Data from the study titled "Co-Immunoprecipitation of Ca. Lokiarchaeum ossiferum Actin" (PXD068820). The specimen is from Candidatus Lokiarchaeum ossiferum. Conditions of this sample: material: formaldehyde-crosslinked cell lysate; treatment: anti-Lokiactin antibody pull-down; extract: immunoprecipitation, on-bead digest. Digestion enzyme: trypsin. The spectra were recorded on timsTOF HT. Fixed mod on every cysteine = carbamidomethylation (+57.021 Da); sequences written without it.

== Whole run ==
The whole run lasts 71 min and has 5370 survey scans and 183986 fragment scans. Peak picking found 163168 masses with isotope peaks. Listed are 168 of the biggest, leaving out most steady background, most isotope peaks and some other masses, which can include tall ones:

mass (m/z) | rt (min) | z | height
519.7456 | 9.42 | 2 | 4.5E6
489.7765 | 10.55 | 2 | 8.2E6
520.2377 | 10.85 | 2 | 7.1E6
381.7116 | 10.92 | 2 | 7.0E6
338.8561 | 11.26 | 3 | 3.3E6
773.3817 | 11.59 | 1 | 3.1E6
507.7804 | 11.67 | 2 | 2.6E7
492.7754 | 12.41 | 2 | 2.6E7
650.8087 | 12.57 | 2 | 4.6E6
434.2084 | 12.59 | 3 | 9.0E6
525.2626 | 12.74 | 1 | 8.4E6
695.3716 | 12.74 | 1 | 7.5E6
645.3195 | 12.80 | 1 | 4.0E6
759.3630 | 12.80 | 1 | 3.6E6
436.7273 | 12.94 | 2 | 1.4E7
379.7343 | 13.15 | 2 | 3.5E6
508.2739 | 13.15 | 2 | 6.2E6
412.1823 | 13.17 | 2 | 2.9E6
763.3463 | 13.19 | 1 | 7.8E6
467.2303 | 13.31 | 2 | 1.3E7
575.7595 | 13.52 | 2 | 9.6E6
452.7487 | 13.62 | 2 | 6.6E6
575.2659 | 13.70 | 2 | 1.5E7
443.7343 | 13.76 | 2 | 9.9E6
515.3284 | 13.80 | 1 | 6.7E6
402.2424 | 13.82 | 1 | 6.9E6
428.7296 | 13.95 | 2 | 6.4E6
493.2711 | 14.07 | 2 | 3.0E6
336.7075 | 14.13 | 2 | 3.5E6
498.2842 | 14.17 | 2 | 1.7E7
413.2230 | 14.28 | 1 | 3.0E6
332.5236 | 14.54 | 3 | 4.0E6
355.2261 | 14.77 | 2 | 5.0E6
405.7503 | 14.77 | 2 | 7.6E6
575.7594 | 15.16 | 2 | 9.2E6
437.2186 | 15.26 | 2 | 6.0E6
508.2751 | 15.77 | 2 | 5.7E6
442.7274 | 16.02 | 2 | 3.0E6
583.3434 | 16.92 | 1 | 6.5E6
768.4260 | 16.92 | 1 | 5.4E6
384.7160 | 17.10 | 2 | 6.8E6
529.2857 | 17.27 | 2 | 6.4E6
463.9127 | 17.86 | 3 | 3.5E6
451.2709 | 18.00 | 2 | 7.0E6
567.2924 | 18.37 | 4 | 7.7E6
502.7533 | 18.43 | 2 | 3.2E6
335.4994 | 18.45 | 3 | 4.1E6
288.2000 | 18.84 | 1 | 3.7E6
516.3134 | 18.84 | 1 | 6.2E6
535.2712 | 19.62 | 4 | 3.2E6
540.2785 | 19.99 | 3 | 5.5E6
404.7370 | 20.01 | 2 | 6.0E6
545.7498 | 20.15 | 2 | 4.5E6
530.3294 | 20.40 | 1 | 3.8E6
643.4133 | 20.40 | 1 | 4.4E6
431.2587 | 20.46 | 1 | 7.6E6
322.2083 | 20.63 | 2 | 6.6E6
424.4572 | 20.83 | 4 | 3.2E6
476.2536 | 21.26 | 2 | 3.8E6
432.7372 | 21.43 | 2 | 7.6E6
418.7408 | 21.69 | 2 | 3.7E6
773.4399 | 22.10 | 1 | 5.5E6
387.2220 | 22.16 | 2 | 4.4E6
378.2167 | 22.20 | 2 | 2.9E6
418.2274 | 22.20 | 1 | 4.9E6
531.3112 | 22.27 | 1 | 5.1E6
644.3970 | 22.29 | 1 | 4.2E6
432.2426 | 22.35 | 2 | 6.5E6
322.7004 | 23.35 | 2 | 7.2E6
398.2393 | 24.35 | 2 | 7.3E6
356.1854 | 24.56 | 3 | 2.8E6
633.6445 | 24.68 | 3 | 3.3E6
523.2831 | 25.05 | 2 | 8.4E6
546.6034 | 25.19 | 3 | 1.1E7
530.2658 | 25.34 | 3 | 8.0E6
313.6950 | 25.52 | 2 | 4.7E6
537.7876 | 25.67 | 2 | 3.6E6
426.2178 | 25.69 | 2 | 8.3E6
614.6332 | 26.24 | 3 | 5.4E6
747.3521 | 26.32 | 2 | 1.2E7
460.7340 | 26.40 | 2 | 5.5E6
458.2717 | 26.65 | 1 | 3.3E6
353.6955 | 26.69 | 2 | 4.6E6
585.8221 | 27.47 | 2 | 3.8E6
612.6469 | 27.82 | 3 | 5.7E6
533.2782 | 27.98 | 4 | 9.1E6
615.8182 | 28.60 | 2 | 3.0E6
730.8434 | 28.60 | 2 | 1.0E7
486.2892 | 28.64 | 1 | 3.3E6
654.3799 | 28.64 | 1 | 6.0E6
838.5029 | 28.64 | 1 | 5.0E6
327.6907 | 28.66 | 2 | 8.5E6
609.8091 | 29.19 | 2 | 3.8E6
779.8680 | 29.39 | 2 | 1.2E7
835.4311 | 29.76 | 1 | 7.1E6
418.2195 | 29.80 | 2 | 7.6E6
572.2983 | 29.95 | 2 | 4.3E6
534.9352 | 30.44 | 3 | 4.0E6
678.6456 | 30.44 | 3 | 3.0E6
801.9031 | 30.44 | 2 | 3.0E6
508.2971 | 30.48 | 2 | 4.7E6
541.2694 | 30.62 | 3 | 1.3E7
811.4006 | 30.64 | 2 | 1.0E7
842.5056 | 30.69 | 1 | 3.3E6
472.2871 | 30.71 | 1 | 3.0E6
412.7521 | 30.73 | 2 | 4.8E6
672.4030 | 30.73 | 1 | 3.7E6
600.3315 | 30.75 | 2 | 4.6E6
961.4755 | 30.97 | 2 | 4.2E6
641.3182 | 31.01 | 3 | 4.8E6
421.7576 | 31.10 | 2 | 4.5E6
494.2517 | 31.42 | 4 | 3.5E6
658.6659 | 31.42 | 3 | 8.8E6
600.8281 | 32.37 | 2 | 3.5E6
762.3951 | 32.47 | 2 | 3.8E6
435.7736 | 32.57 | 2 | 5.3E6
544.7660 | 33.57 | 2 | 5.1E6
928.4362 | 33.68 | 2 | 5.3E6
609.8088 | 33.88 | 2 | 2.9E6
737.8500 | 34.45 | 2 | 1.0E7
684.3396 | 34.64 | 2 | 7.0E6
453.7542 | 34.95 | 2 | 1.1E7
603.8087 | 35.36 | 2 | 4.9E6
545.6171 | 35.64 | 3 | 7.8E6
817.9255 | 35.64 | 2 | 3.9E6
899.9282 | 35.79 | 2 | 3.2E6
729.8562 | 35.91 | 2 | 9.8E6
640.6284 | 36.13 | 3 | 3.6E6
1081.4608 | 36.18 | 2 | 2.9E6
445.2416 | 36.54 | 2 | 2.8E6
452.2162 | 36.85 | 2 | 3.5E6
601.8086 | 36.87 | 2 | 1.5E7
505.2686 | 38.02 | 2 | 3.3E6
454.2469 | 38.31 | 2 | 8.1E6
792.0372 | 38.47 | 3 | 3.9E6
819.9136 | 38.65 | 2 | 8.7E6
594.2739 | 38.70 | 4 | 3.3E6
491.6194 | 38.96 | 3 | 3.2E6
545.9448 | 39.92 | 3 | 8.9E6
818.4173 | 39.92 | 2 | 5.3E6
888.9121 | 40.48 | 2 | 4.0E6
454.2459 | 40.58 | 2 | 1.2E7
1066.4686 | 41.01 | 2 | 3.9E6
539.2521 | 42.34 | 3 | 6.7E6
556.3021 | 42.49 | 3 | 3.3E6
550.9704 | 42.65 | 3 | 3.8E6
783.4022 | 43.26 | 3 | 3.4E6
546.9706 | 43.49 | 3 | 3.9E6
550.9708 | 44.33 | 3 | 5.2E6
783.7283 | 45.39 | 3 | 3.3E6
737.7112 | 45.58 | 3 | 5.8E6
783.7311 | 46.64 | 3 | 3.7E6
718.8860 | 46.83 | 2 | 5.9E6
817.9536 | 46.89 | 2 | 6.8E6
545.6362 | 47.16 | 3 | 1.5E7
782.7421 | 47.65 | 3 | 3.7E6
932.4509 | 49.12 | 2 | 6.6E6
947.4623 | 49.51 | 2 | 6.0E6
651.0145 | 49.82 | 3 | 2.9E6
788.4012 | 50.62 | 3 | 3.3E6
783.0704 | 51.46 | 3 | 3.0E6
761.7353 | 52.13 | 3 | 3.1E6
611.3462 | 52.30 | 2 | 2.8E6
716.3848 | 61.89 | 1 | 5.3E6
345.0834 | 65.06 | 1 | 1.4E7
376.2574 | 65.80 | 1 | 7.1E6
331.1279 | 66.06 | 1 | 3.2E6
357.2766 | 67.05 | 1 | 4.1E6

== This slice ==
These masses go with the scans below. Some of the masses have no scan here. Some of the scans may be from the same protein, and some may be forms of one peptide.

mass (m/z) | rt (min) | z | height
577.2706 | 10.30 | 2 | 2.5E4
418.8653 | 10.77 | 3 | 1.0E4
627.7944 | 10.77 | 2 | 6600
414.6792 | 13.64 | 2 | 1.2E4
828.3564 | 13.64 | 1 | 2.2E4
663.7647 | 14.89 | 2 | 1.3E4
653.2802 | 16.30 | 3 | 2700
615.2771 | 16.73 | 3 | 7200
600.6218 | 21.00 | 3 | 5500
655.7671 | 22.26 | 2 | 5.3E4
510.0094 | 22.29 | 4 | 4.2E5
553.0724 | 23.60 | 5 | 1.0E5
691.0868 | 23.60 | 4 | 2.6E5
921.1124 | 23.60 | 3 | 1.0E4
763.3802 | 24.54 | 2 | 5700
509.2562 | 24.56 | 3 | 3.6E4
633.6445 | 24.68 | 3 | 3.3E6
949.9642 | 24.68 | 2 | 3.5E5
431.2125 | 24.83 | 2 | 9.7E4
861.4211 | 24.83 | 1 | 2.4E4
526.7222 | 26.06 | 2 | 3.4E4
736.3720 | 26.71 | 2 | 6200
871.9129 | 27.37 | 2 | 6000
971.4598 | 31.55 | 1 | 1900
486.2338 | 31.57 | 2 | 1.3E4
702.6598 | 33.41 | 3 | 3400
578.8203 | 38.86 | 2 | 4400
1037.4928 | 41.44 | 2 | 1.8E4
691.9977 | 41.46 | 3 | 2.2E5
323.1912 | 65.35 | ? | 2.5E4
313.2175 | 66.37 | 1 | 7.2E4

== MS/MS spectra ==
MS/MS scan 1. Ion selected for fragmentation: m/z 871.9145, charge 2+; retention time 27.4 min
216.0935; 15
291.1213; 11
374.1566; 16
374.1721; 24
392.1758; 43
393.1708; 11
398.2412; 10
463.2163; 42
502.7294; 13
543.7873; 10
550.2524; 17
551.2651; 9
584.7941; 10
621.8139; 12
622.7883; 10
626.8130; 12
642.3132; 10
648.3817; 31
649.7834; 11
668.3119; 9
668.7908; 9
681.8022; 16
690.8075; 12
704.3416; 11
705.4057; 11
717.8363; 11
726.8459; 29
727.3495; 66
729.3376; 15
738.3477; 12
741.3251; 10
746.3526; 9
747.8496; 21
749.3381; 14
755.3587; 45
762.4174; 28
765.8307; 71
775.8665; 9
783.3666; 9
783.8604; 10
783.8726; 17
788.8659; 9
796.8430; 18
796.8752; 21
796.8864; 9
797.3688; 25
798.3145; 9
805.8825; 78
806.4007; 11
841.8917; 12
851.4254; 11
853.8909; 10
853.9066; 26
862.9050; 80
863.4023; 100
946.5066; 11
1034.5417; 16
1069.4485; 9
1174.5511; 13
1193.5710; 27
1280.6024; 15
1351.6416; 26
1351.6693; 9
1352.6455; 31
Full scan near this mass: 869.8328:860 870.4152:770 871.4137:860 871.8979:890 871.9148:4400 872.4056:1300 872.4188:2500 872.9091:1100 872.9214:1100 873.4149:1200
Match: VLGQLHGGPSSCSATGTN
Assignment confidence: near certain
Could also be: nothing close
Peak labels:
392.18 → y4
463.22 → y5 +A
550.25 → y6 +S
765.83 → y16^2
398.24 → b4
648.38 → b6 +LH
705.41 → b7 +G
762.42 → b8 +G
946.51 → b10 +PS
1193.57 → b12 +SC
1280.60 → b13 +S
1351.64 → b14 +A
726.85 → b15^2 +T
755.36 → b16^2 +G
805.88 → b17^2 +T
374.17 → y4-H2O
717.84 → b15-H2O^2
746.35 → b16-H2O^2
796.88 → b17-H2O^2
797.37 → b17-NH3^2
862.91 → prec-H2O^2
863.40 → prec-NH3^2
1352.65 → b14 isotope

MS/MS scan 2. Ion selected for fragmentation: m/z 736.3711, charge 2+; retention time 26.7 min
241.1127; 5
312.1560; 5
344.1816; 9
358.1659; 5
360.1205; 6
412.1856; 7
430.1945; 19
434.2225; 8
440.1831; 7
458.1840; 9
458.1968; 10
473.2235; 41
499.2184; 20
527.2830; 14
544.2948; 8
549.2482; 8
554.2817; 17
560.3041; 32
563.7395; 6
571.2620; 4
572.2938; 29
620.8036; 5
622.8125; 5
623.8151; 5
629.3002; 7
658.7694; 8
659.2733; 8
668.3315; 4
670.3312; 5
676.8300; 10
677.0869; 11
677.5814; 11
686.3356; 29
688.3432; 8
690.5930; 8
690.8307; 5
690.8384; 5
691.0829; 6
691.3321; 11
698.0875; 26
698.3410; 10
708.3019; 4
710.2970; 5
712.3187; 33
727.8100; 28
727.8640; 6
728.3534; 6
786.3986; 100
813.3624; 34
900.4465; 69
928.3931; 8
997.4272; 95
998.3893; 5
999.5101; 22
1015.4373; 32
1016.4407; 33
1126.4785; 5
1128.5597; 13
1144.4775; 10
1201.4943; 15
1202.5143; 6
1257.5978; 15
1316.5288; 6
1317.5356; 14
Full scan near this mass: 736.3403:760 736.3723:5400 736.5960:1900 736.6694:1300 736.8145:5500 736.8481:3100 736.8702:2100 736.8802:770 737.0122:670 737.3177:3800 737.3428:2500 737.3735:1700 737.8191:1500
Match: TLEEVNPEPASSAK
Assignment confidence: very likely
Could also be: nothing close
Peak labels:
560.30 → y6
786.40 → y8 +PE
900.45 → y9 +N
999.51 → y10 +V
1128.56 → y11 +E
1257.60 → y12 +E
629.30 → y12^2
344.18 → b3 +TLE
473.22 → b4 +E
572.29 → b5 +V
686.34 → b6 +N
554.28 → b5-H2O
668.33 → b6-H2O
544.29 → a5

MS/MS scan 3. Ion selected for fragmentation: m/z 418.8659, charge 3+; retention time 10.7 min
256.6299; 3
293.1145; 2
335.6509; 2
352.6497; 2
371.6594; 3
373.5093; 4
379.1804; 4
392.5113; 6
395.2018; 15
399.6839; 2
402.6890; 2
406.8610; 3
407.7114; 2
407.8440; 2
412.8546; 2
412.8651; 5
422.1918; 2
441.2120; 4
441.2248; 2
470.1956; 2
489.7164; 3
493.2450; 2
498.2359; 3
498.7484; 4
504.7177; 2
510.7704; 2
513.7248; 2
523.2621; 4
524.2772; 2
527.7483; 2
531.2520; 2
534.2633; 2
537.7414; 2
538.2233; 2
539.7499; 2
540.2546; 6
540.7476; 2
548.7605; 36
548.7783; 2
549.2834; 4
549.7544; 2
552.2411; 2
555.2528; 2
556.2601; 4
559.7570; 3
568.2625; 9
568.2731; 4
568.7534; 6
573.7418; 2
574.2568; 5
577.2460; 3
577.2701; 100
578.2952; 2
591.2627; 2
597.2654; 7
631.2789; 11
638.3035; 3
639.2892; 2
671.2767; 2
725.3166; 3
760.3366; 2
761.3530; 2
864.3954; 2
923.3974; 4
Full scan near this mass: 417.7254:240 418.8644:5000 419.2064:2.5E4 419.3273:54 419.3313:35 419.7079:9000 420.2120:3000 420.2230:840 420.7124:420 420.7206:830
Match: TGTNRSDQYGR
Assignment confidence: near certain
Could also be: nothing close
Peak labels:
395.20 → y3 +YGR
523.26 → y4 +Q
725.32 → y6 +SD
441.21 → y7^2 +R
498.24 → y8^2 +N
548.76 → y9^2 +T
577.27 → y10^2 +G
540.75 → b10^2
864.40 → y7-NH3
489.72 → y8-NH3^2
539.75 → y9-H2O^2
540.25 → y9-NH3^2
568.26 → y10-H2O^2
568.75 → y10-NH3^2
256.63 → b5-H2O^2
412.87 → prec-H2O^3

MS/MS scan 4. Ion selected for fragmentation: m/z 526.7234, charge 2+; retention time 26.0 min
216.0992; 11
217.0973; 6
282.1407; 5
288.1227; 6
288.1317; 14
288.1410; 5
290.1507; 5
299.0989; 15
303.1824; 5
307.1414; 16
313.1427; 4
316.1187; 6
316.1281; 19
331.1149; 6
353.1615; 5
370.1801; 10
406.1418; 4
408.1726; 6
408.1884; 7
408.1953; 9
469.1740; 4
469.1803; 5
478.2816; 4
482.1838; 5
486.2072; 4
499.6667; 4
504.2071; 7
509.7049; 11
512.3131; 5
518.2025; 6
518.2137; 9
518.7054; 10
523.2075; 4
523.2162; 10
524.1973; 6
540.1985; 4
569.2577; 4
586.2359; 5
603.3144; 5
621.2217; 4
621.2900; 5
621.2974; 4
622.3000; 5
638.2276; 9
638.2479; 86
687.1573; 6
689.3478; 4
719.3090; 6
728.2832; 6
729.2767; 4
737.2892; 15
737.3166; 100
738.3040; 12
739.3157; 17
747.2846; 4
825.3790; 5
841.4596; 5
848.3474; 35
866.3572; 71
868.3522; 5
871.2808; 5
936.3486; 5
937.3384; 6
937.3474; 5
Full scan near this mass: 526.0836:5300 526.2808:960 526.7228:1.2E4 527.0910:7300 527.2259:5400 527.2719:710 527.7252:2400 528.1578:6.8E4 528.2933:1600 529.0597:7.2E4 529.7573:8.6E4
Match: WEVDDTCK
Assignment confidence: near certain
Could also be: nothing close
Peak labels:
307.14 → y2 +CK
408.19 → y3 +T
523.22 → y4 +D
638.25 → y5 +D
737.32 → y6 +V
866.36 → y7 +E
316.13 → b2 +WE
621.22 → y5-NH3
719.31 → y6-H2O
848.35 → y7-H2O
728.28 → b6-H2O
288.13 → a2
518.20 → prec-NH3^2

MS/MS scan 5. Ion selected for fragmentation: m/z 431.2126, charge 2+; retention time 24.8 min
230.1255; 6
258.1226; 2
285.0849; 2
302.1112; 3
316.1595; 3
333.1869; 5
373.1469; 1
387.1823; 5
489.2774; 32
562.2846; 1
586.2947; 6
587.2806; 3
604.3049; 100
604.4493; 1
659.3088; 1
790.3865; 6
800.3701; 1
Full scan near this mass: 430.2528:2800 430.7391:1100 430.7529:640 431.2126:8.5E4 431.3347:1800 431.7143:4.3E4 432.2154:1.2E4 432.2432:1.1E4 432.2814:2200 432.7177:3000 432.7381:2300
Match: AWDGVSAR
Assignment confidence: near certain
Could also be: nothing close
Peak labels:
333.19 → y3 +SAR
489.28 → y5 +GV
604.30 → y6 +D
790.39 → y7 +W
258.12 → b2 +AW
373.15 → b3 +D
316.16 → y3-NH3
586.29 → y6-H2O
587.28 → y6-NH3
387.18 → y7-NH3^2
230.13 → a2
302.11 → int WD

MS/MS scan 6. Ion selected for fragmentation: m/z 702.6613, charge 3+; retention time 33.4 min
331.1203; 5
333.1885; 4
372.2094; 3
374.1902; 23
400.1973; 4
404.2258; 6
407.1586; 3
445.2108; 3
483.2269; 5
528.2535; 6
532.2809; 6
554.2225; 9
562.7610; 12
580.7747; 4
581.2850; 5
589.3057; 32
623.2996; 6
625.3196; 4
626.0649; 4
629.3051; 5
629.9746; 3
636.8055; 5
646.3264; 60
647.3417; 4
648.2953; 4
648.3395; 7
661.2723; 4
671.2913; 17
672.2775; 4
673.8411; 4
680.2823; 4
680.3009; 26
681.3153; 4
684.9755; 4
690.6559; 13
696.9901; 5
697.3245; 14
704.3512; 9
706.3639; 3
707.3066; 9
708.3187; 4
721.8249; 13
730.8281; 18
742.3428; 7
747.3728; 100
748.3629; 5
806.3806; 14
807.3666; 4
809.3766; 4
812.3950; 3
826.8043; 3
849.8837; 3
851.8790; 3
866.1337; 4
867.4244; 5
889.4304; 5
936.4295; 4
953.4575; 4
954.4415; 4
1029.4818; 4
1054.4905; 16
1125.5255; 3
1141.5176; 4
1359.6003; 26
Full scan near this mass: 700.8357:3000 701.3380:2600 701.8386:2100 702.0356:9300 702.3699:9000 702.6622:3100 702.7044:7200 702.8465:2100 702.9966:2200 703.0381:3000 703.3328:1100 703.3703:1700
Match: SDQYGRVFTSW[Dioxidation]TGGGAAASR
Assignment confidence: very likely
Could also be: nothing close
Peak labels:
333.19 → y3 +ASR
404.23 → y4 +A
532.28 → y6 +GA
589.31 → y7 +G
646.33 → y8 +G
747.37 → y9 +T
374.19 → y9^2
483.23 → y10^2 +W[Dioxidation]
331.12 → b3 +SDQ
707.31 → b6 +YGR
806.38 → b7 +V
953.46 → b8 +F
1054.49 → b9 +T
1141.52 → b10 +S
1359.60 → b11 +W[Dioxidation]
680.30 → b11^2
730.83 → b12^2 +T
851.88 → b16^2
629.31 → y8-NH3
936.43 → b8-NH3
562.76 → b10-NH3^2
671.29 → b11-H2O^2
721.82 → b12-H2O^2
807.37 → b15-H2O^2
696.99 → prec-NH3^3
407.16 → int DQY
554.22 → int FTSW[Dioxidation]

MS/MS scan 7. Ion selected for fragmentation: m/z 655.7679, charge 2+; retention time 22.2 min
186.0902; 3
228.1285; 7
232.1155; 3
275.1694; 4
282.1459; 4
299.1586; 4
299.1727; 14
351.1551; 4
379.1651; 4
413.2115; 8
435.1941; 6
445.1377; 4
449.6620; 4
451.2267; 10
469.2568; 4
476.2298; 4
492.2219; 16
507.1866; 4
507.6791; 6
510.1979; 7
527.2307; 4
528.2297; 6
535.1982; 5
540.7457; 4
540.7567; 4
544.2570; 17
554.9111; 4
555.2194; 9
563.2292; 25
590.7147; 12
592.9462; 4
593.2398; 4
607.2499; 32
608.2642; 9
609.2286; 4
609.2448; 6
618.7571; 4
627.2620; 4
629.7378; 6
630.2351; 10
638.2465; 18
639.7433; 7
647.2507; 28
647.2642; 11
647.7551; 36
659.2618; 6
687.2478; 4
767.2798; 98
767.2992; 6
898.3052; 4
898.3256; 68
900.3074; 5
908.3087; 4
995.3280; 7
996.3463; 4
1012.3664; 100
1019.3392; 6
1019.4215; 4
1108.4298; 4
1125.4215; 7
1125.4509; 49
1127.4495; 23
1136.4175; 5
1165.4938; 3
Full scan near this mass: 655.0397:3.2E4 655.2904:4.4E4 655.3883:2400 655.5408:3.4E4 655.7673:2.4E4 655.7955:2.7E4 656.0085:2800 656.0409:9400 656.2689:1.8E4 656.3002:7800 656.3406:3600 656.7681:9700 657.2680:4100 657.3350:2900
Match: GQLNMCDGCGAK
Assignment confidence: near certain
Could also be: nothing close
Peak labels:
275.17 → y3 +GAK
435.19 → y4 +C
492.22 → y5 +G
607.25 → y6 +D
767.28 → y7 +C
898.33 → y8 +M
449.66 → y8^2
1012.37 → y9 +N
1125.45 → y10 +L
563.23 → y10^2
627.26 → y11^2 +Q
186.09 → b2 +GQ
299.17 → b3 +L
413.21 → b4 +N
544.26 → b5 +M
995.33 → y9-NH3
1108.43 → y10-NH3
282.15 → b3-NH3
527.23 → b5-NH3
687.25 → b6-NH3
1019.34 → b9-NH3
647.25 → prec-NH3^2
647.76 → prec-NH3^2 isotope

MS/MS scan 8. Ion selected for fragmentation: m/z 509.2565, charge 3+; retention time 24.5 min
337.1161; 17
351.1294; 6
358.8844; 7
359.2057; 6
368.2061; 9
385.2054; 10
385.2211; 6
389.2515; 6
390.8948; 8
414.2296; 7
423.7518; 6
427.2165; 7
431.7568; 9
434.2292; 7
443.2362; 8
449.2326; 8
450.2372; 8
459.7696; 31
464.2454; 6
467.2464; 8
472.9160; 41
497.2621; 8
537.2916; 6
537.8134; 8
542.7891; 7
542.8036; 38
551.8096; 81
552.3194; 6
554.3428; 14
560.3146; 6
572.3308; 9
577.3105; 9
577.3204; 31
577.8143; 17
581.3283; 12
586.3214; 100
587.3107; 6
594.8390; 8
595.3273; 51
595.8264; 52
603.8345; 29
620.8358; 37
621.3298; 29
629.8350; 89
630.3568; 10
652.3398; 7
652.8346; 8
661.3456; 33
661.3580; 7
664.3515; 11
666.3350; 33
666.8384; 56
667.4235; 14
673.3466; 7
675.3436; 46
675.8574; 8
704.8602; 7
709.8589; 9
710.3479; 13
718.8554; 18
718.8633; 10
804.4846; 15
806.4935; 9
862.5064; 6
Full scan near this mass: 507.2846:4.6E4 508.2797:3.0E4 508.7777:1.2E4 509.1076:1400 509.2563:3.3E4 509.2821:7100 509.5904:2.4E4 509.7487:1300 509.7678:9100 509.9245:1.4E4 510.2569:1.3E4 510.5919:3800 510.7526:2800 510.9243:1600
Match: RVLGQLHGGPSSCSA
Assignment confidence: near certain
Could also be: nothing close
Peak labels:
337.12 → y3 +CSA
554.34 → b5
667.42 → b6 +L
804.48 → b7 +H
459.77 → b9^2 +GG
551.81 → b11^2 +PS
595.33 → b12^2 +S
675.34 → b13^2 +C
718.86 → b14^2 +S
542.80 → b11-H2O^2
586.32 → b12-H2O^2
666.34 → b13-H2O^2
666.84 → b13-NH3^2
709.86 → b14-H2O^2
710.35 → b14-NH3^2
595.83 → b12^2 isotope

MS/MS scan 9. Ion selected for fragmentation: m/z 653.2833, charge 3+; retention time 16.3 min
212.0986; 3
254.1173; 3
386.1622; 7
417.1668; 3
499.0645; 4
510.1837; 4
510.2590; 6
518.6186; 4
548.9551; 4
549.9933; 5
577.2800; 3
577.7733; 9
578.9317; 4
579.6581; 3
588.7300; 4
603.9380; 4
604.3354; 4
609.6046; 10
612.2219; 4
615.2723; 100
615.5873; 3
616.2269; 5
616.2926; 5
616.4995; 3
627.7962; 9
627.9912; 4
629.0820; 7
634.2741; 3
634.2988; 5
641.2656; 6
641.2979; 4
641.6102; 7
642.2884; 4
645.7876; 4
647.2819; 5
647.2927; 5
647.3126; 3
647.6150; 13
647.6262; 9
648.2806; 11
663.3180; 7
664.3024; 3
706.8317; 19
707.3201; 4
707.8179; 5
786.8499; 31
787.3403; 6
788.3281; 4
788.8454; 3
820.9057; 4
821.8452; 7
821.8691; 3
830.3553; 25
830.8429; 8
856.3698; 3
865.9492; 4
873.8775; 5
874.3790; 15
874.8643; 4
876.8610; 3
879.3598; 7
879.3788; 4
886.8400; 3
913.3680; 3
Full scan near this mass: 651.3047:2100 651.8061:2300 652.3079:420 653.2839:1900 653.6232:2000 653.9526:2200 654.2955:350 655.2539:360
Match: GGPSSCSATGTNRSDQYGR
Assignment confidence: very likely
Could also be: nothing close
Peak labels:
577.28 → y10^2
627.80 → y11^2 +T
663.32 → y12^2 +A
706.83 → y13^2 +S
786.85 → y14^2 +C
830.36 → y15^2 +S
873.88 → y16^2 +S
615.27 → y17^3 +P
386.16 → b5
707.32 → y6-H2O
821.85 → y15-NH3^2
647.28 → prec-H2O^3
647.62 → prec-NH3^3

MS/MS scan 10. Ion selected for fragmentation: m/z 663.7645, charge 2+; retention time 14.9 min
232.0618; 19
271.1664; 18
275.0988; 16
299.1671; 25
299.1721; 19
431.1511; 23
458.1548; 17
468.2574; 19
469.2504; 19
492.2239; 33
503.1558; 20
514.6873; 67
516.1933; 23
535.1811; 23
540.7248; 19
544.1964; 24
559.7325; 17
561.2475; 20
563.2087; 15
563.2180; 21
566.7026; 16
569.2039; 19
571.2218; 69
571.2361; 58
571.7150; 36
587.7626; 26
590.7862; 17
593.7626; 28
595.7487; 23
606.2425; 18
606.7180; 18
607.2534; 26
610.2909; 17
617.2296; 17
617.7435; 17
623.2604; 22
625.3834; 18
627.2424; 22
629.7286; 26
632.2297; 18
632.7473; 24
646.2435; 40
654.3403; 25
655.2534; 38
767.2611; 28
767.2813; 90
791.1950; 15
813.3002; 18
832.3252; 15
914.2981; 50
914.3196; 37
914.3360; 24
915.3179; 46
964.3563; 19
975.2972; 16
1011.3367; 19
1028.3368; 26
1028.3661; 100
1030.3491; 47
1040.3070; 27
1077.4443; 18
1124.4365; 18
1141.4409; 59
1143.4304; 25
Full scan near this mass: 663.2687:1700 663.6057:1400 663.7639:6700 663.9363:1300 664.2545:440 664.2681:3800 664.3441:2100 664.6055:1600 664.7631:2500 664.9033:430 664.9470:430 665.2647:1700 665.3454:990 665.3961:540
Relative to scan 7, this peptide measures about 15.99 Da heavier. The peaks in common include scan 7's b3, y5, y6 and y7. Moved by the same mass, divided by the ion's charge: scan 7's y8 to 914.32, y9 to 1028.37, y10 to 1141.44, y10^2 to 571.22.
Match: GQLNM[Oxidation]CDGCGAK
Assignment confidence: near certain
Could also be: nothing close
Peak labels:
492.22 → y5
607.25 → y6 +D
767.28 → y7 +C
914.32 → y8 +M[Oxidation]
1028.37 → y9 +N
514.69 → y9^2
1141.44 → y10 +L
571.22 → y10^2
299.17 → b3 +GQL
1011.34 → y9-NH3
1077.44 → y10-CH4SO
1124.44 → y10-NH3
655.25 → prec-NH3^2

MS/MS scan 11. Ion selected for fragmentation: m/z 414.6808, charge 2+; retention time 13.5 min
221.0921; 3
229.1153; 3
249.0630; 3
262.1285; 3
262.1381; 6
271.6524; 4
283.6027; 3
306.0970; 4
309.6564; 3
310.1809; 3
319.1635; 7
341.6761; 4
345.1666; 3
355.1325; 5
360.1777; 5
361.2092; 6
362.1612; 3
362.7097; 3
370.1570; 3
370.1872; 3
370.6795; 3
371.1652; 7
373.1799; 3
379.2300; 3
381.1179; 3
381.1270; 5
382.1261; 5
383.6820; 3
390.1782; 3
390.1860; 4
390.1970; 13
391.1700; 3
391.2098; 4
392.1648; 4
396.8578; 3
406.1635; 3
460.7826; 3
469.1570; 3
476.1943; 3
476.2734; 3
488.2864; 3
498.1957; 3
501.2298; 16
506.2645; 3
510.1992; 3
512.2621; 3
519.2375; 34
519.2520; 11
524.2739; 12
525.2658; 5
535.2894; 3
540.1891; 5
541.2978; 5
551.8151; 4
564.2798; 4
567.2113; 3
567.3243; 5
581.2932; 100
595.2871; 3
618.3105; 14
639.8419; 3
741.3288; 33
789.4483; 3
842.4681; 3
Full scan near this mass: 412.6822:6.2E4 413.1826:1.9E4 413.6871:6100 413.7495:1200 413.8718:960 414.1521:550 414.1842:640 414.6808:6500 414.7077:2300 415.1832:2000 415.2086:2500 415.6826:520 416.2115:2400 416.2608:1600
Match: SCGYVDK
Assignment confidence: near certain
Could also be: nothing close
Peak labels:
262.14 → y2 +DK
361.21 → y3 +V
524.27 → y4 +Y
581.29 → y5 +G
741.33 → y6 +C
371.17 → y6^2
506.26 → y4-H2O
362.16 → y6-H2O^2
406.16 → prec-NH3^2
221.09 → int GY

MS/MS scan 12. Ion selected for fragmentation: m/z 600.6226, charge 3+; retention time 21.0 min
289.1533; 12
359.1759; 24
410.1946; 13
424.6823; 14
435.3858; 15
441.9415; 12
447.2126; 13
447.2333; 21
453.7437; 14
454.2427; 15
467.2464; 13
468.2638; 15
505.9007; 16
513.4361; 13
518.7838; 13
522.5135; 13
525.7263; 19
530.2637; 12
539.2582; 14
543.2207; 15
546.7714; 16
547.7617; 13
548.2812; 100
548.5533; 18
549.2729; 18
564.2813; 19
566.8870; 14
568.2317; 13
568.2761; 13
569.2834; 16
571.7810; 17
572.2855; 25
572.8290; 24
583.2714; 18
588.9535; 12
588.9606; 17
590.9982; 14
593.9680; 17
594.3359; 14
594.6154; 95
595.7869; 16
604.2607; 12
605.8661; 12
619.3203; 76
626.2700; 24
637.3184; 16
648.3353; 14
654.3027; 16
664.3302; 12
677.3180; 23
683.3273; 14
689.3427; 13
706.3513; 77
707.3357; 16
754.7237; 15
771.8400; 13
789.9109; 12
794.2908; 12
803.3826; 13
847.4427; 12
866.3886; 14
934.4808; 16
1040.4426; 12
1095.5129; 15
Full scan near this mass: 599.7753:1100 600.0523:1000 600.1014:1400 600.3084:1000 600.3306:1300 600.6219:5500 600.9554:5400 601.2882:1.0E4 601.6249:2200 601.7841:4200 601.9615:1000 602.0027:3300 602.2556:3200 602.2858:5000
Match: LGQLHGGPSSCSATGTNR
Assignment confidence: very likely
Could also be: nothing close
Peak labels:
447.23 → y4
548.28 → y5 +T
619.32 → y6 +A
706.35 → y7 +S
866.39 → y8 +C
1040.44 → y10 +SS
626.27 → y13^2 +GGP
847.44 → b9
934.48 → b10 +S
547.76 → b11^2 +C
677.32 → b14^2 +SAT
530.26 → y5-H2O
594.62 → prec-H2O^3

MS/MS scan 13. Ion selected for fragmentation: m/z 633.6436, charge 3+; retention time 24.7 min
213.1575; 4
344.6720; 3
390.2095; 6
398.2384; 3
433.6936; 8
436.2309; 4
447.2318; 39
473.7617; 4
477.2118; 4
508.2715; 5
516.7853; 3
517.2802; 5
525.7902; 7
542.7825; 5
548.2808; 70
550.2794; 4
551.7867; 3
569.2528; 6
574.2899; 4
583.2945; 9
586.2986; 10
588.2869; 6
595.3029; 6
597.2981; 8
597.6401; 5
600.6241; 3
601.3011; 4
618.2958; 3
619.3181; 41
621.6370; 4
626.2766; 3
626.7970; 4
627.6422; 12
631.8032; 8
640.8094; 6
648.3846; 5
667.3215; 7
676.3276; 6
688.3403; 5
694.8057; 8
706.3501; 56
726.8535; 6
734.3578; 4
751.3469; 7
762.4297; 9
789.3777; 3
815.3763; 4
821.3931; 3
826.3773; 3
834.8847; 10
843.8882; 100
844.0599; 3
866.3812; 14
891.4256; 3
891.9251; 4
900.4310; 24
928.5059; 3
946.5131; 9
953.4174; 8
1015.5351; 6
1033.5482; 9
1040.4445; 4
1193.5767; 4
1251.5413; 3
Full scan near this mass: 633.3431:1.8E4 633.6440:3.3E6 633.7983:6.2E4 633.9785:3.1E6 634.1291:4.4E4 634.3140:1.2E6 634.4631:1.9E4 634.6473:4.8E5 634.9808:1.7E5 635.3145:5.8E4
Against scan 12, the neutral mass is about 99.06 Da heavier. The peaks in common include scan 12's y4, y5, y6, y7, y8, y10 and y13^2. Moved by the same mass, divided by the ion's charge: that scan's b9 to 946.51 (b10 here), b10 to 1033.55 (b11 here), b11^2 to 597.30 (b12^2 here), b14^2 to 726.85 (b15^2 here).
Match: VLGQLHGGPSSCSATGTNR
Assignment confidence: near certain
Could also be: nothing close
Peak labels:
390.21 → y3 +TNR
447.23 → y4 +G
548.28 → y5 +T
619.32 → y6 +A
706.35 → y7 +S
866.38 → y8 +C
433.69 → y8^2
953.42 → y9 +S
477.21 → y9^2
1040.44 → y10 +S
569.25 → y11^2 +P
1251.54 → y13 +GG
626.28 → y13^2
694.81 → y14^2 +H
751.35 → y15^2 +L
815.38 → y16^2 +Q
843.89 → y17^2 +G
900.43 → y18^2 +L
600.62 → y18^3
213.16 → b2 +VL
398.24 → b4 +GQ
648.38 → b6 +LH
762.43 → b8 +GG
946.51 → b10 +PS
473.76 → b10^2
1033.55 → b11 +S
517.28 → b11^2
1193.58 → b12 +C
597.30 → b12^2
640.81 → b13^2 +S
676.33 → b14^2 +A
726.85 → b15^2 +T
601.30 → y6-H2O
688.34 → y7-H2O
344.67 → y7-H2O^2
834.88 → y17-H2O^2
891.43 → y18-H2O^2
891.93 → y18-NH3^2
928.51 → b10-H2O
1015.54 → b11-H2O
508.27 → b11-H2O^2
588.29 → b12-H2O^2
631.80 → b13-H2O^2
667.32 → b14-H2O^2
627.64 → prec-H2O^3
436.23 → int GQLH

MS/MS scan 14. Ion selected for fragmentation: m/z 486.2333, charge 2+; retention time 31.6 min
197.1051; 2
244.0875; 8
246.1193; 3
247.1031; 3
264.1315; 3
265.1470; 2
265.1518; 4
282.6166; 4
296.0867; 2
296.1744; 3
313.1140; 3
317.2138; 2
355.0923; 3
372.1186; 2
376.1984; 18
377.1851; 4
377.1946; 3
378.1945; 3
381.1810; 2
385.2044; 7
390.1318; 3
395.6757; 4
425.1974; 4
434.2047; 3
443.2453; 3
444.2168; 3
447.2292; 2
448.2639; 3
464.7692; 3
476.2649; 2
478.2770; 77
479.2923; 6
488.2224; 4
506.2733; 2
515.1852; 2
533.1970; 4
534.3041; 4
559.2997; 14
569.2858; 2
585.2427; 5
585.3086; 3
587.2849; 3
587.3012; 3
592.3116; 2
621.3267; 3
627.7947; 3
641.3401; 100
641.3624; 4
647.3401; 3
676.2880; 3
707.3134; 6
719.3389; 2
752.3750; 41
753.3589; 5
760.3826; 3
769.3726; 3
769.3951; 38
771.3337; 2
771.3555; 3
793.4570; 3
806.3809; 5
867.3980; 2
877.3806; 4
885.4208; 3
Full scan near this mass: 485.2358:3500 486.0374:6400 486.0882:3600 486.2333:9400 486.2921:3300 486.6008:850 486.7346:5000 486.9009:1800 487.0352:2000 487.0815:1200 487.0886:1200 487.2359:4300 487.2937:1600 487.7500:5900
Match: SDQYGRVF
Assignment confidence: near certain
Could also be: nothing close
Peak labels:
265.15 → y2 +VF
478.28 → y4 +GR
641.34 → y5 +Y
769.40 → y6 +Q
385.20 → y6^2
707.31 → b6
806.38 → b7 +V
752.38 → y6-NH3
867.40 → y7-NH3
434.20 → y7-NH3^2
313.11 → b3-H2O
533.20 → b5-H2O
377.19 → int YGR
476.26 → int YGRV

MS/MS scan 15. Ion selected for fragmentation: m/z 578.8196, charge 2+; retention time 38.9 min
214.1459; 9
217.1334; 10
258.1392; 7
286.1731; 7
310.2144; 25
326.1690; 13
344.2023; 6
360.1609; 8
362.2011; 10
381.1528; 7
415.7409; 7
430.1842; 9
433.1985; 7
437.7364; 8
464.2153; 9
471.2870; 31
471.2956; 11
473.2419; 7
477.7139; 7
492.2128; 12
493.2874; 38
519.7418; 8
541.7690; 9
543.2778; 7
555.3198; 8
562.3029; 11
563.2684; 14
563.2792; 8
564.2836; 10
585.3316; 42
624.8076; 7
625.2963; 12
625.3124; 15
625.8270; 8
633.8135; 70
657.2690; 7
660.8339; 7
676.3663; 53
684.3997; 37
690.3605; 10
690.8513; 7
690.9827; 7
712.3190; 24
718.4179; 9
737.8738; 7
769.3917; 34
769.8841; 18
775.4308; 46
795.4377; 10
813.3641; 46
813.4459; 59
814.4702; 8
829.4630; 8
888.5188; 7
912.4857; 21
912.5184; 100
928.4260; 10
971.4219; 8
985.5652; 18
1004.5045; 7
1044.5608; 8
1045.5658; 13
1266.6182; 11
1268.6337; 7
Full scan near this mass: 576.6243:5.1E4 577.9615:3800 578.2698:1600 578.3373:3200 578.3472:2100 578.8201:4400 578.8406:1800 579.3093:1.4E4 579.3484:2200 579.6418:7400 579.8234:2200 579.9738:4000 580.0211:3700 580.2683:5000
Match: LMVEVNPINK
Assignment confidence: near certain
Could also be: nothing close
Peak labels:
471.30 → y4
585.33 → y5 +N
684.40 → y6 +V
813.45 → y7 +E
912.52 → y8 +V
344.20 → b3 +LMV
473.24 → b4 +E
795.44 → y7-H2O
217.13 → a2
360.16 → int MVE

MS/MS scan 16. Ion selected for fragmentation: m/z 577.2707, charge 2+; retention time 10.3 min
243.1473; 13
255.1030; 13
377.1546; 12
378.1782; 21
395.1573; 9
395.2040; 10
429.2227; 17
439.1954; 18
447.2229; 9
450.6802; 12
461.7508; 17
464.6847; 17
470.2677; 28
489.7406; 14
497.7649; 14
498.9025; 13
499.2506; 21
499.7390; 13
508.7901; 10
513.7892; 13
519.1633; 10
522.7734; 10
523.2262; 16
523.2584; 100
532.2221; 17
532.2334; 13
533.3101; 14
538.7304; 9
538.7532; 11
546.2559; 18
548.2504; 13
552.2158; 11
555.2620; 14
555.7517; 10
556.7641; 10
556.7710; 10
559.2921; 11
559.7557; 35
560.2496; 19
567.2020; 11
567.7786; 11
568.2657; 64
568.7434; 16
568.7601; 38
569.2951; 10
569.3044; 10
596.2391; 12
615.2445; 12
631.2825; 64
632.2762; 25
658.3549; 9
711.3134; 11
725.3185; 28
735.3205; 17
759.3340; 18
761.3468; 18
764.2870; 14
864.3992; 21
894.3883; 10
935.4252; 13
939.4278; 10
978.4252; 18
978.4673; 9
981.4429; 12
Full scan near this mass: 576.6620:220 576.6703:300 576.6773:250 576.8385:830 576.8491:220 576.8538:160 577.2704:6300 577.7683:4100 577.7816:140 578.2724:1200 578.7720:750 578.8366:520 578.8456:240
Match: GTNRSDQYGR
Assignment confidence: long shot
Could also be: nothing close
Peak labels:
395.20 → y3 +YGR
523.26 → y4 +Q
725.32 → y6 +SD
429.22 → b4
631.28 → b6 +SD
759.33 → b7 +Q
378.18 → y3-NH3
864.40 → y7-NH3
978.43 → y8-NH3
568.27 → prec-H2O^2
568.76 → prec-NH3^2

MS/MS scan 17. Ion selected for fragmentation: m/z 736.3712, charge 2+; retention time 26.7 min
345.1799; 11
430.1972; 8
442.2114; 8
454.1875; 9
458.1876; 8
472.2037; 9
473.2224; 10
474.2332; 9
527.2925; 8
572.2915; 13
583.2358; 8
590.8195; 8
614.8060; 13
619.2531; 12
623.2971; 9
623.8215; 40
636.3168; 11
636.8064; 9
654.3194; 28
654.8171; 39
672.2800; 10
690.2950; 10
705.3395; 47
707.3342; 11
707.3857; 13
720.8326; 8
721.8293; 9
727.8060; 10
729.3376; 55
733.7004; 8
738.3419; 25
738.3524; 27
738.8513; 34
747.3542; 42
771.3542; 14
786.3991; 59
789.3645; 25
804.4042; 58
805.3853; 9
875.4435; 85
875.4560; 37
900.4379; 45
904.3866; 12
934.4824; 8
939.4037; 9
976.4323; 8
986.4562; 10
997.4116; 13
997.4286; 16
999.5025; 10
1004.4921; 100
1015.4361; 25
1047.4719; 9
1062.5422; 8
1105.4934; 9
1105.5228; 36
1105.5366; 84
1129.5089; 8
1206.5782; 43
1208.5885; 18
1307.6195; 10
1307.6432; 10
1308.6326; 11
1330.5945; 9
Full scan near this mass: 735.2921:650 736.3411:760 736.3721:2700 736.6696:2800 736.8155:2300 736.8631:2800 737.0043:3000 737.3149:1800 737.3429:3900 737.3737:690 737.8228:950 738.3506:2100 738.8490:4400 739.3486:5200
Same precursor as scan 2 and at about the same time. The peaks in common include scan 2's b4, b5, y8, y9 and y10.
Match: TLEEVNPEPASSAK
Assignment confidence: very likely
Could also be: nothing close
Peak labels:
345.18 → y7^2
786.40 → y8 +P
900.44 → y9 +N
999.50 → y10 +V
473.22 → b4
572.29 → b5 +V
442.21 → y9-NH3^2
1307.62 → b13-H2O
1308.63 → b13-H2O isotope

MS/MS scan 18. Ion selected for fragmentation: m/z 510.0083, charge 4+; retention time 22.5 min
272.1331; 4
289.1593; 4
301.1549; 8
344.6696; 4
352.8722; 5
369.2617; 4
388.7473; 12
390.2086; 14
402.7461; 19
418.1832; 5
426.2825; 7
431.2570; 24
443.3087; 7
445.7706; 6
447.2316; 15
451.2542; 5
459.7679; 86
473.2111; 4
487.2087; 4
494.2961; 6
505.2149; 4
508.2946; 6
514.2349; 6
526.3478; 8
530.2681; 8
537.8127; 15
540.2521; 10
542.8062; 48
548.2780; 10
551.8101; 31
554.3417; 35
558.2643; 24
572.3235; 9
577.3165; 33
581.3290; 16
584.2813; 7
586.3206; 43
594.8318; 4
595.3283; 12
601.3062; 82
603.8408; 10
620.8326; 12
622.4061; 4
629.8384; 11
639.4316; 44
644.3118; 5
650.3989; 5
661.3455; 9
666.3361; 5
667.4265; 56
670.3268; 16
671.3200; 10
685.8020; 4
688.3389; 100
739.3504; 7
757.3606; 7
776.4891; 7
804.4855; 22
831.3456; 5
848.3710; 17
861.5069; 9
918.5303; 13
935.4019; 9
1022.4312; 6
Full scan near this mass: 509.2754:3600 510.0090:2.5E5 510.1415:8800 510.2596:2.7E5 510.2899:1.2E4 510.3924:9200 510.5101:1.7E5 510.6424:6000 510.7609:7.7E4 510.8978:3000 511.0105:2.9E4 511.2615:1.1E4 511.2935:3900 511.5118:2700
Compared with scan 8, this peptide measures about 511.26 Da heavier. Recurring here: scan 8's b5, b6, b7, b9^2, b11^2 and b12^2. Shifted by that mass: scan 8's y3 to 848.37 (y8 here).
Match: RVLGQLHGGPSSCSAT[Dehydrated]GTNR
Assignment confidence: likely
Could also be: nothing close
Peak labels:
289.16 → y2 +NR
390.21 → y3 +T
447.23 → y4 +G
530.27 → y5 +T[Dehydrated]
601.31 → y6 +A
301.15 → y6^2
688.34 → y7 +S
344.67 → y7^2
848.37 → y8 +C
935.40 → y9 +S
1022.43 → y10 +S
685.80 → y14^2
369.26 → b3 +RVL
426.28 → b4 +G
554.34 → b5 +Q
667.43 → b6 +L
804.49 → b7 +H
402.75 → b7^2
861.51 → b8 +G
431.26 → b8^2
918.53 → b9 +G
459.77 → b9^2
508.29 → b10^2 +P
551.81 → b11^2 +S
595.33 → b12^2 +S
272.13 → y2-NH3
584.28 → y6-NH3
670.33 → y7-H2O
831.35 → y8-NH3
650.40 → b6-NH3
451.25 → b9-NH3^2
542.81 → b11-H2O^2
586.32 → b12-H2O^2
666.34 → b13-H2O^2
526.35 → a5
639.43 → a6
776.49 → a7

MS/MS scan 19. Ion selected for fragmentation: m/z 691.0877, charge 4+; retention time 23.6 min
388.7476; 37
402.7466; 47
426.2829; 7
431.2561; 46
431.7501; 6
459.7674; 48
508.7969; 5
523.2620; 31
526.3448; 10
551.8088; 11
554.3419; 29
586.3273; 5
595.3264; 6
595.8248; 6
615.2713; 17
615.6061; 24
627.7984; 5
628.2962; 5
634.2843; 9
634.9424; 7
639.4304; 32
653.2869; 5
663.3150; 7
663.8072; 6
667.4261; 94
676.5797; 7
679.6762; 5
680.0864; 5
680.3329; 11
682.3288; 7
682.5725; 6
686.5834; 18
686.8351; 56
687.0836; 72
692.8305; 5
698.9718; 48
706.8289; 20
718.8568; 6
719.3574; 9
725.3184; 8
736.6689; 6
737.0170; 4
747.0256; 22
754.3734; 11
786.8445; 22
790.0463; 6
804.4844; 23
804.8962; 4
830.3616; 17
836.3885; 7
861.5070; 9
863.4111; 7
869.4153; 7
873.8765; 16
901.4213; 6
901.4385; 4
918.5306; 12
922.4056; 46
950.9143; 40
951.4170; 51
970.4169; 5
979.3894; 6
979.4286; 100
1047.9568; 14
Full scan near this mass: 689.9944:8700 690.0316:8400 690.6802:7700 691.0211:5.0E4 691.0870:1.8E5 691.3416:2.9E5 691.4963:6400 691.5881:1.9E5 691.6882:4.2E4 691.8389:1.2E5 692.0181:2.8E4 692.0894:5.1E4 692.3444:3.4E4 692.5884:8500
Compared with scan 9, the neutral mass is about 803.49 Da heavier. Shared peaks include scan 9's y11^2, y12^2, y13^2, y14^2, y15^2, y16^2 and y17^3.
Match: RVLGQLHGGPSSCSATGTNRSDQYGR
Assignment confidence: near certain
Could also be: nothing close
Peak labels:
523.26 → y4
725.32 → y6 +SD
627.80 → y11^2
663.32 → y12^2 +A
706.83 → y13^2 +S
786.84 → y14^2 +C
830.36 → y15^2 +S
873.88 → y16^2 +S
922.41 → y17^2 +P
615.27 → y17^3
950.91 → y18^2 +G
634.28 → y18^3
979.43 → y19^2 +G
653.29 → y19^3
1047.96 → y20^2 +H
698.97 → y20^3
736.67 → y21^3 +L
426.28 → b4
554.34 → b5 +Q
667.43 → b6 +L
804.48 → b7 +H
402.75 → b7^2
861.51 → b8 +G
431.26 → b8^2
918.53 → b9 +G
459.77 → b9^2
551.81 → b11^2 +PS
595.33 → b12^2 +S
718.86 → b14^2 +CS
754.37 → b15^2 +A
804.90 → b16^2 +T
679.68 → b20^3
747.03 → b22^3 +SD
863.41 → y7-H2O
970.42 → y19-H2O^2
586.33 → b12-H2O^2
526.34 → a5
639.43 → a6
686.58 → prec-H2O^4
686.84 → prec-NH3^4
595.82 → b12^2 isotope
615.61 → y17^3 isotope
628.30 → y11^2 isotope
687.08 → prec-NH3^4 isotope
719.36 → b14^2 isotope
951.42 → y18^2 isotope

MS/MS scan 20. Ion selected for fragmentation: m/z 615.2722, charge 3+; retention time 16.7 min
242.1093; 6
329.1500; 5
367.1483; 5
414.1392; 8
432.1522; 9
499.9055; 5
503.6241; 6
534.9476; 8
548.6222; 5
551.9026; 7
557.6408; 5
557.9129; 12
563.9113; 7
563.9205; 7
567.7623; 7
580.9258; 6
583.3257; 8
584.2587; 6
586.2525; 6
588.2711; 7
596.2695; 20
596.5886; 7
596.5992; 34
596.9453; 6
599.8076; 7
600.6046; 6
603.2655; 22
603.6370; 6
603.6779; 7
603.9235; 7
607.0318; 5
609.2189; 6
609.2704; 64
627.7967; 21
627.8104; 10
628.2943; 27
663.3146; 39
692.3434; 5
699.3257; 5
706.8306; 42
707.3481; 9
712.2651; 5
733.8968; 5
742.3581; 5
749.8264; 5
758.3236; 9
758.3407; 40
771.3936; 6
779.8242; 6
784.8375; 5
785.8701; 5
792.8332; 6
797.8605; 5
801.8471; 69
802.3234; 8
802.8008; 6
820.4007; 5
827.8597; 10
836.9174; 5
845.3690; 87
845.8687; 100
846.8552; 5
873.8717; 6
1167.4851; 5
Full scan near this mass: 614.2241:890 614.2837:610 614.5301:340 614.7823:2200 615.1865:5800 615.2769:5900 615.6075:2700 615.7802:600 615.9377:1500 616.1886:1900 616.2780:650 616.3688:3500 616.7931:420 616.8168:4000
Relative to scan 9, the neutral mass is about 114.03 Da lighter. The peaks in common include scan 9's y11^2, y12^2, y13^2 and y16^2.
Match: PSSCSATGTNRSDQYGR
Assignment confidence: likely
Could also be: nothing close
Peak labels:
627.80 → y11^2
663.31 → y12^2 +A
706.83 → y13^2 +S
873.87 → y16^2 +SSC
432.15 → b4
609.27 → prec-H2O^3
628.29 → y11^2 isotope

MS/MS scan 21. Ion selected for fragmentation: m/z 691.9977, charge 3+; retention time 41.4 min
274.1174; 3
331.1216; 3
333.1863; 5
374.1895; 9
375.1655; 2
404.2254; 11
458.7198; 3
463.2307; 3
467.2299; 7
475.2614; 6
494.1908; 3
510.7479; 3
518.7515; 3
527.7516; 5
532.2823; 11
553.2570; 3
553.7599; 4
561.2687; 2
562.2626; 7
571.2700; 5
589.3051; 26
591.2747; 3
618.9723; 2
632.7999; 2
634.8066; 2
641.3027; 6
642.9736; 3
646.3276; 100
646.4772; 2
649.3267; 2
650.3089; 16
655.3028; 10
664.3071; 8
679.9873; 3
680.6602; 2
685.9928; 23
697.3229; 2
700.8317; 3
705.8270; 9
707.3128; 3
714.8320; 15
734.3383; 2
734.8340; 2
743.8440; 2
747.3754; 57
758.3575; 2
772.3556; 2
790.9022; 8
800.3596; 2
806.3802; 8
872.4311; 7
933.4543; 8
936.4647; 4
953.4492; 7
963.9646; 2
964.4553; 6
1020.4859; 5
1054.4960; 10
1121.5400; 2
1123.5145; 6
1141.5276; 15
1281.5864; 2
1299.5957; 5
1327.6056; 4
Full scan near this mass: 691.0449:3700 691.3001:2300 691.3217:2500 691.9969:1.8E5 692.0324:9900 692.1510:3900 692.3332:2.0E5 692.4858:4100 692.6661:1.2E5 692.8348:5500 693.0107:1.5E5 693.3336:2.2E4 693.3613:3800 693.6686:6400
Compared with scan 6, the neutral mass is about 31.99 Da lighter. Shared peaks include that scan's b10, y3, y4, y6, y7, y8, y9 and y9^2. Moved by the same mass, divided by the ion's charge: scan 6's b11 to 1327.61, b11^2 to 664.31, b12^2 to 714.83, y10^2 to 467.23.
Match: SDQYGRVFTSWTGGGAAASR
Assignment confidence: near certain
Could also be: nothing close
Peak labels:
333.19 → y3 +ASR
404.23 → y4 +A
475.26 → y5 +A
532.28 → y6 +G
589.31 → y7 +G
646.33 → y8 +G
747.38 → y9 +T
374.19 → y9^2
933.45 → y10 +W
467.23 → y10^2
1020.49 → y11 +S
510.75 → y11^2
1121.54 → y12 +T
561.27 → y12^2
634.81 → y13^2 +F
790.90 → y16^2 +GRV
872.43 → y17^2 +Y
936.46 → y18^2 +Q
331.12 → b3 +SDQ
494.19 → b4 +Y
707.31 → b6 +GR
806.38 → b7 +V
953.45 → b8 +F
1054.50 → b9 +T
527.75 → b9^2
1141.53 → b10 +S
571.27 → b10^2
1327.61 → b11 +W
664.31 → b11^2
714.83 → b12^2 +T
800.36 → b15^2 +GGG
458.72 → y10-NH3^2
518.75 → b9-H2O^2
1123.51 → b10-H2O
562.26 → b10-H2O^2
655.30 → b11-H2O^2
705.83 → b12-H2O^2
734.34 → b13-H2O^2
734.83 → b13-NH3^2
685.99 → prec-H2O^3
274.12 → int SW
375.17 → int TSW

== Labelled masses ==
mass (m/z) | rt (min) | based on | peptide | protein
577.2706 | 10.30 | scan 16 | GTNRSDQYGR (only a guess) | Protease 1 (P15636) of Achromobacter lyticus, a contaminant, if the peptide is right
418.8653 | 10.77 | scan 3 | TGTNRSDQYGR | Protease 1 (P15636) of Achromobacter lyticus, a contaminant
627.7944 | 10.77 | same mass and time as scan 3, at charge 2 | TGTNRSDQYGR | Protease 1 (P15636) of Achromobacter lyticus, a contaminant
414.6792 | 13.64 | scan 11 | SCGYVDK | Uncharacterized protein (A0ABY6HXJ6)
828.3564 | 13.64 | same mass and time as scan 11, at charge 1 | SCGYVDK | Uncharacterized protein (A0ABY6HXJ6)
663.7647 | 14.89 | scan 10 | GQLNM[Oxidation]CDGCGAK | Uncharacterized protein (A0ABY6HXJ6)
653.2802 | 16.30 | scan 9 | GGPSSCSATGTNRSDQYGR | Protease 1 (P15636) of Achromobacter lyticus, a contaminant
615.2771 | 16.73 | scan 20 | PSSCSATGTNRSDQYGR (uncertain) | Protease 1 (P15636) of Achromobacter lyticus, a contaminant, if the peptide is right
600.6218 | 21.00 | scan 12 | LGQLHGGPSSCSATGTNR | Protease 1 (P15636) of Achromobacter lyticus, a contaminant
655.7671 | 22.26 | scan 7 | GQLNMCDGCGAK | Uncharacterized protein (A0ABY6HXJ6)
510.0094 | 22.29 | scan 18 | RVLGQLHGGPSSCSAT[Dehydrated]GTNR (uncertain) | Protease 1 (P15636) of Achromobacter lyticus, a contaminant, if the peptide is right
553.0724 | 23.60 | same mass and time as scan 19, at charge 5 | RVLGQLHGGPSSCSATGTNRSDQYGR | Protease 1 (P15636) of Achromobacter lyticus, a contaminant
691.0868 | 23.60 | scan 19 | RVLGQLHGGPSSCSATGTNRSDQYGR | Protease 1 (P15636) of Achromobacter lyticus, a contaminant
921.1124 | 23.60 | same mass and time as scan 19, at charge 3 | RVLGQLHGGPSSCSATGTNRSDQYGR | Protease 1 (P15636) of Achromobacter lyticus, a contaminant
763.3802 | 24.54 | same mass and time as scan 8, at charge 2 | RVLGQLHGGPSSCSA | Protease 1 (P15636) of Achromobacter lyticus, a contaminant
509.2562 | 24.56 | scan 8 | RVLGQLHGGPSSCSA | Protease 1 (P15636) of Achromobacter lyticus, a contaminant
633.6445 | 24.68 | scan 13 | VLGQLHGGPSSCSATGTNR | Protease 1 (P15636) of Achromobacter lyticus, a contaminant
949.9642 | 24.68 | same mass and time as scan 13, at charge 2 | VLGQLHGGPSSCSATGTNR | Protease 1 (P15636) of Achromobacter lyticus, a contaminant
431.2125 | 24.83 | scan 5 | AWDGVSAR | Uncharacterized protein (A0ABY6HXJ6)
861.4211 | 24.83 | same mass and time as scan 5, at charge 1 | AWDGVSAR | Uncharacterized protein (A0ABY6HXJ6)
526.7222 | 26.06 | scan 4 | WEVDDTCK | Uncharacterized protein (A0ABY6HXJ6)
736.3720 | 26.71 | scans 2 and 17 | TLEEVNPEPASSAK | Uncharacterized protein (A0ABY6HWJ0)
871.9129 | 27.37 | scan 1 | VLGQLHGGPSSCSATGTN | Protease 1 (P15636) of Achromobacter lyticus, a contaminant
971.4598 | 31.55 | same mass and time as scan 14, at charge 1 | SDQYGRVF | Protease 1 (P15636) of Achromobacter lyticus, a contaminant
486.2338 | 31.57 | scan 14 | SDQYGRVF | Protease 1 (P15636) of Achromobacter lyticus, a contaminant
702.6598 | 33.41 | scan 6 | SDQYGRVFTSW[Dioxidation]TGGGAAASR | Protease 1 (P15636) of Achromobacter lyticus, a contaminant
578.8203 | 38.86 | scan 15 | LMVEVNPINK | Uncharacterized protein (A0ABY6HWJ0)
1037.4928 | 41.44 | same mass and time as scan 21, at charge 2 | SDQYGRVFTSWTGGGAAASR | Protease 1 (P15636) of Achromobacter lyticus, a contaminant
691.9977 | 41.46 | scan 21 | SDQYGRVFTSWTGGGAAASR | Protease 1 (P15636) of Achromobacter lyticus, a contaminant
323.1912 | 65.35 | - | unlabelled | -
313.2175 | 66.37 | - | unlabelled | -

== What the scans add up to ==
- Scans 1, 3, 6, 8, 9, 12, 13, 14, 19 and 21: 9 peptides of Protease 1 (P15636, Achromobacter lyticus), a common contaminant. These scans cover residues 409-448 of its 653 residues. Scans 16, 18 and 20 may belong here too.
- Scans 2, 15 and 17: 2 peptides of Uncharacterized protein (NEF87_004036, A0ABY6HWJ0). These scans cover residues 40-49 and 86-99 of its 107 residues.
- Scans 4, 5, 7, 10 and 11: 4 peptides of Uncharacterized protein (NEF87_004536, A0ABY6HXJ6). These scans cover residues 32-43, 64-78 and 82-89 of its 89 residues.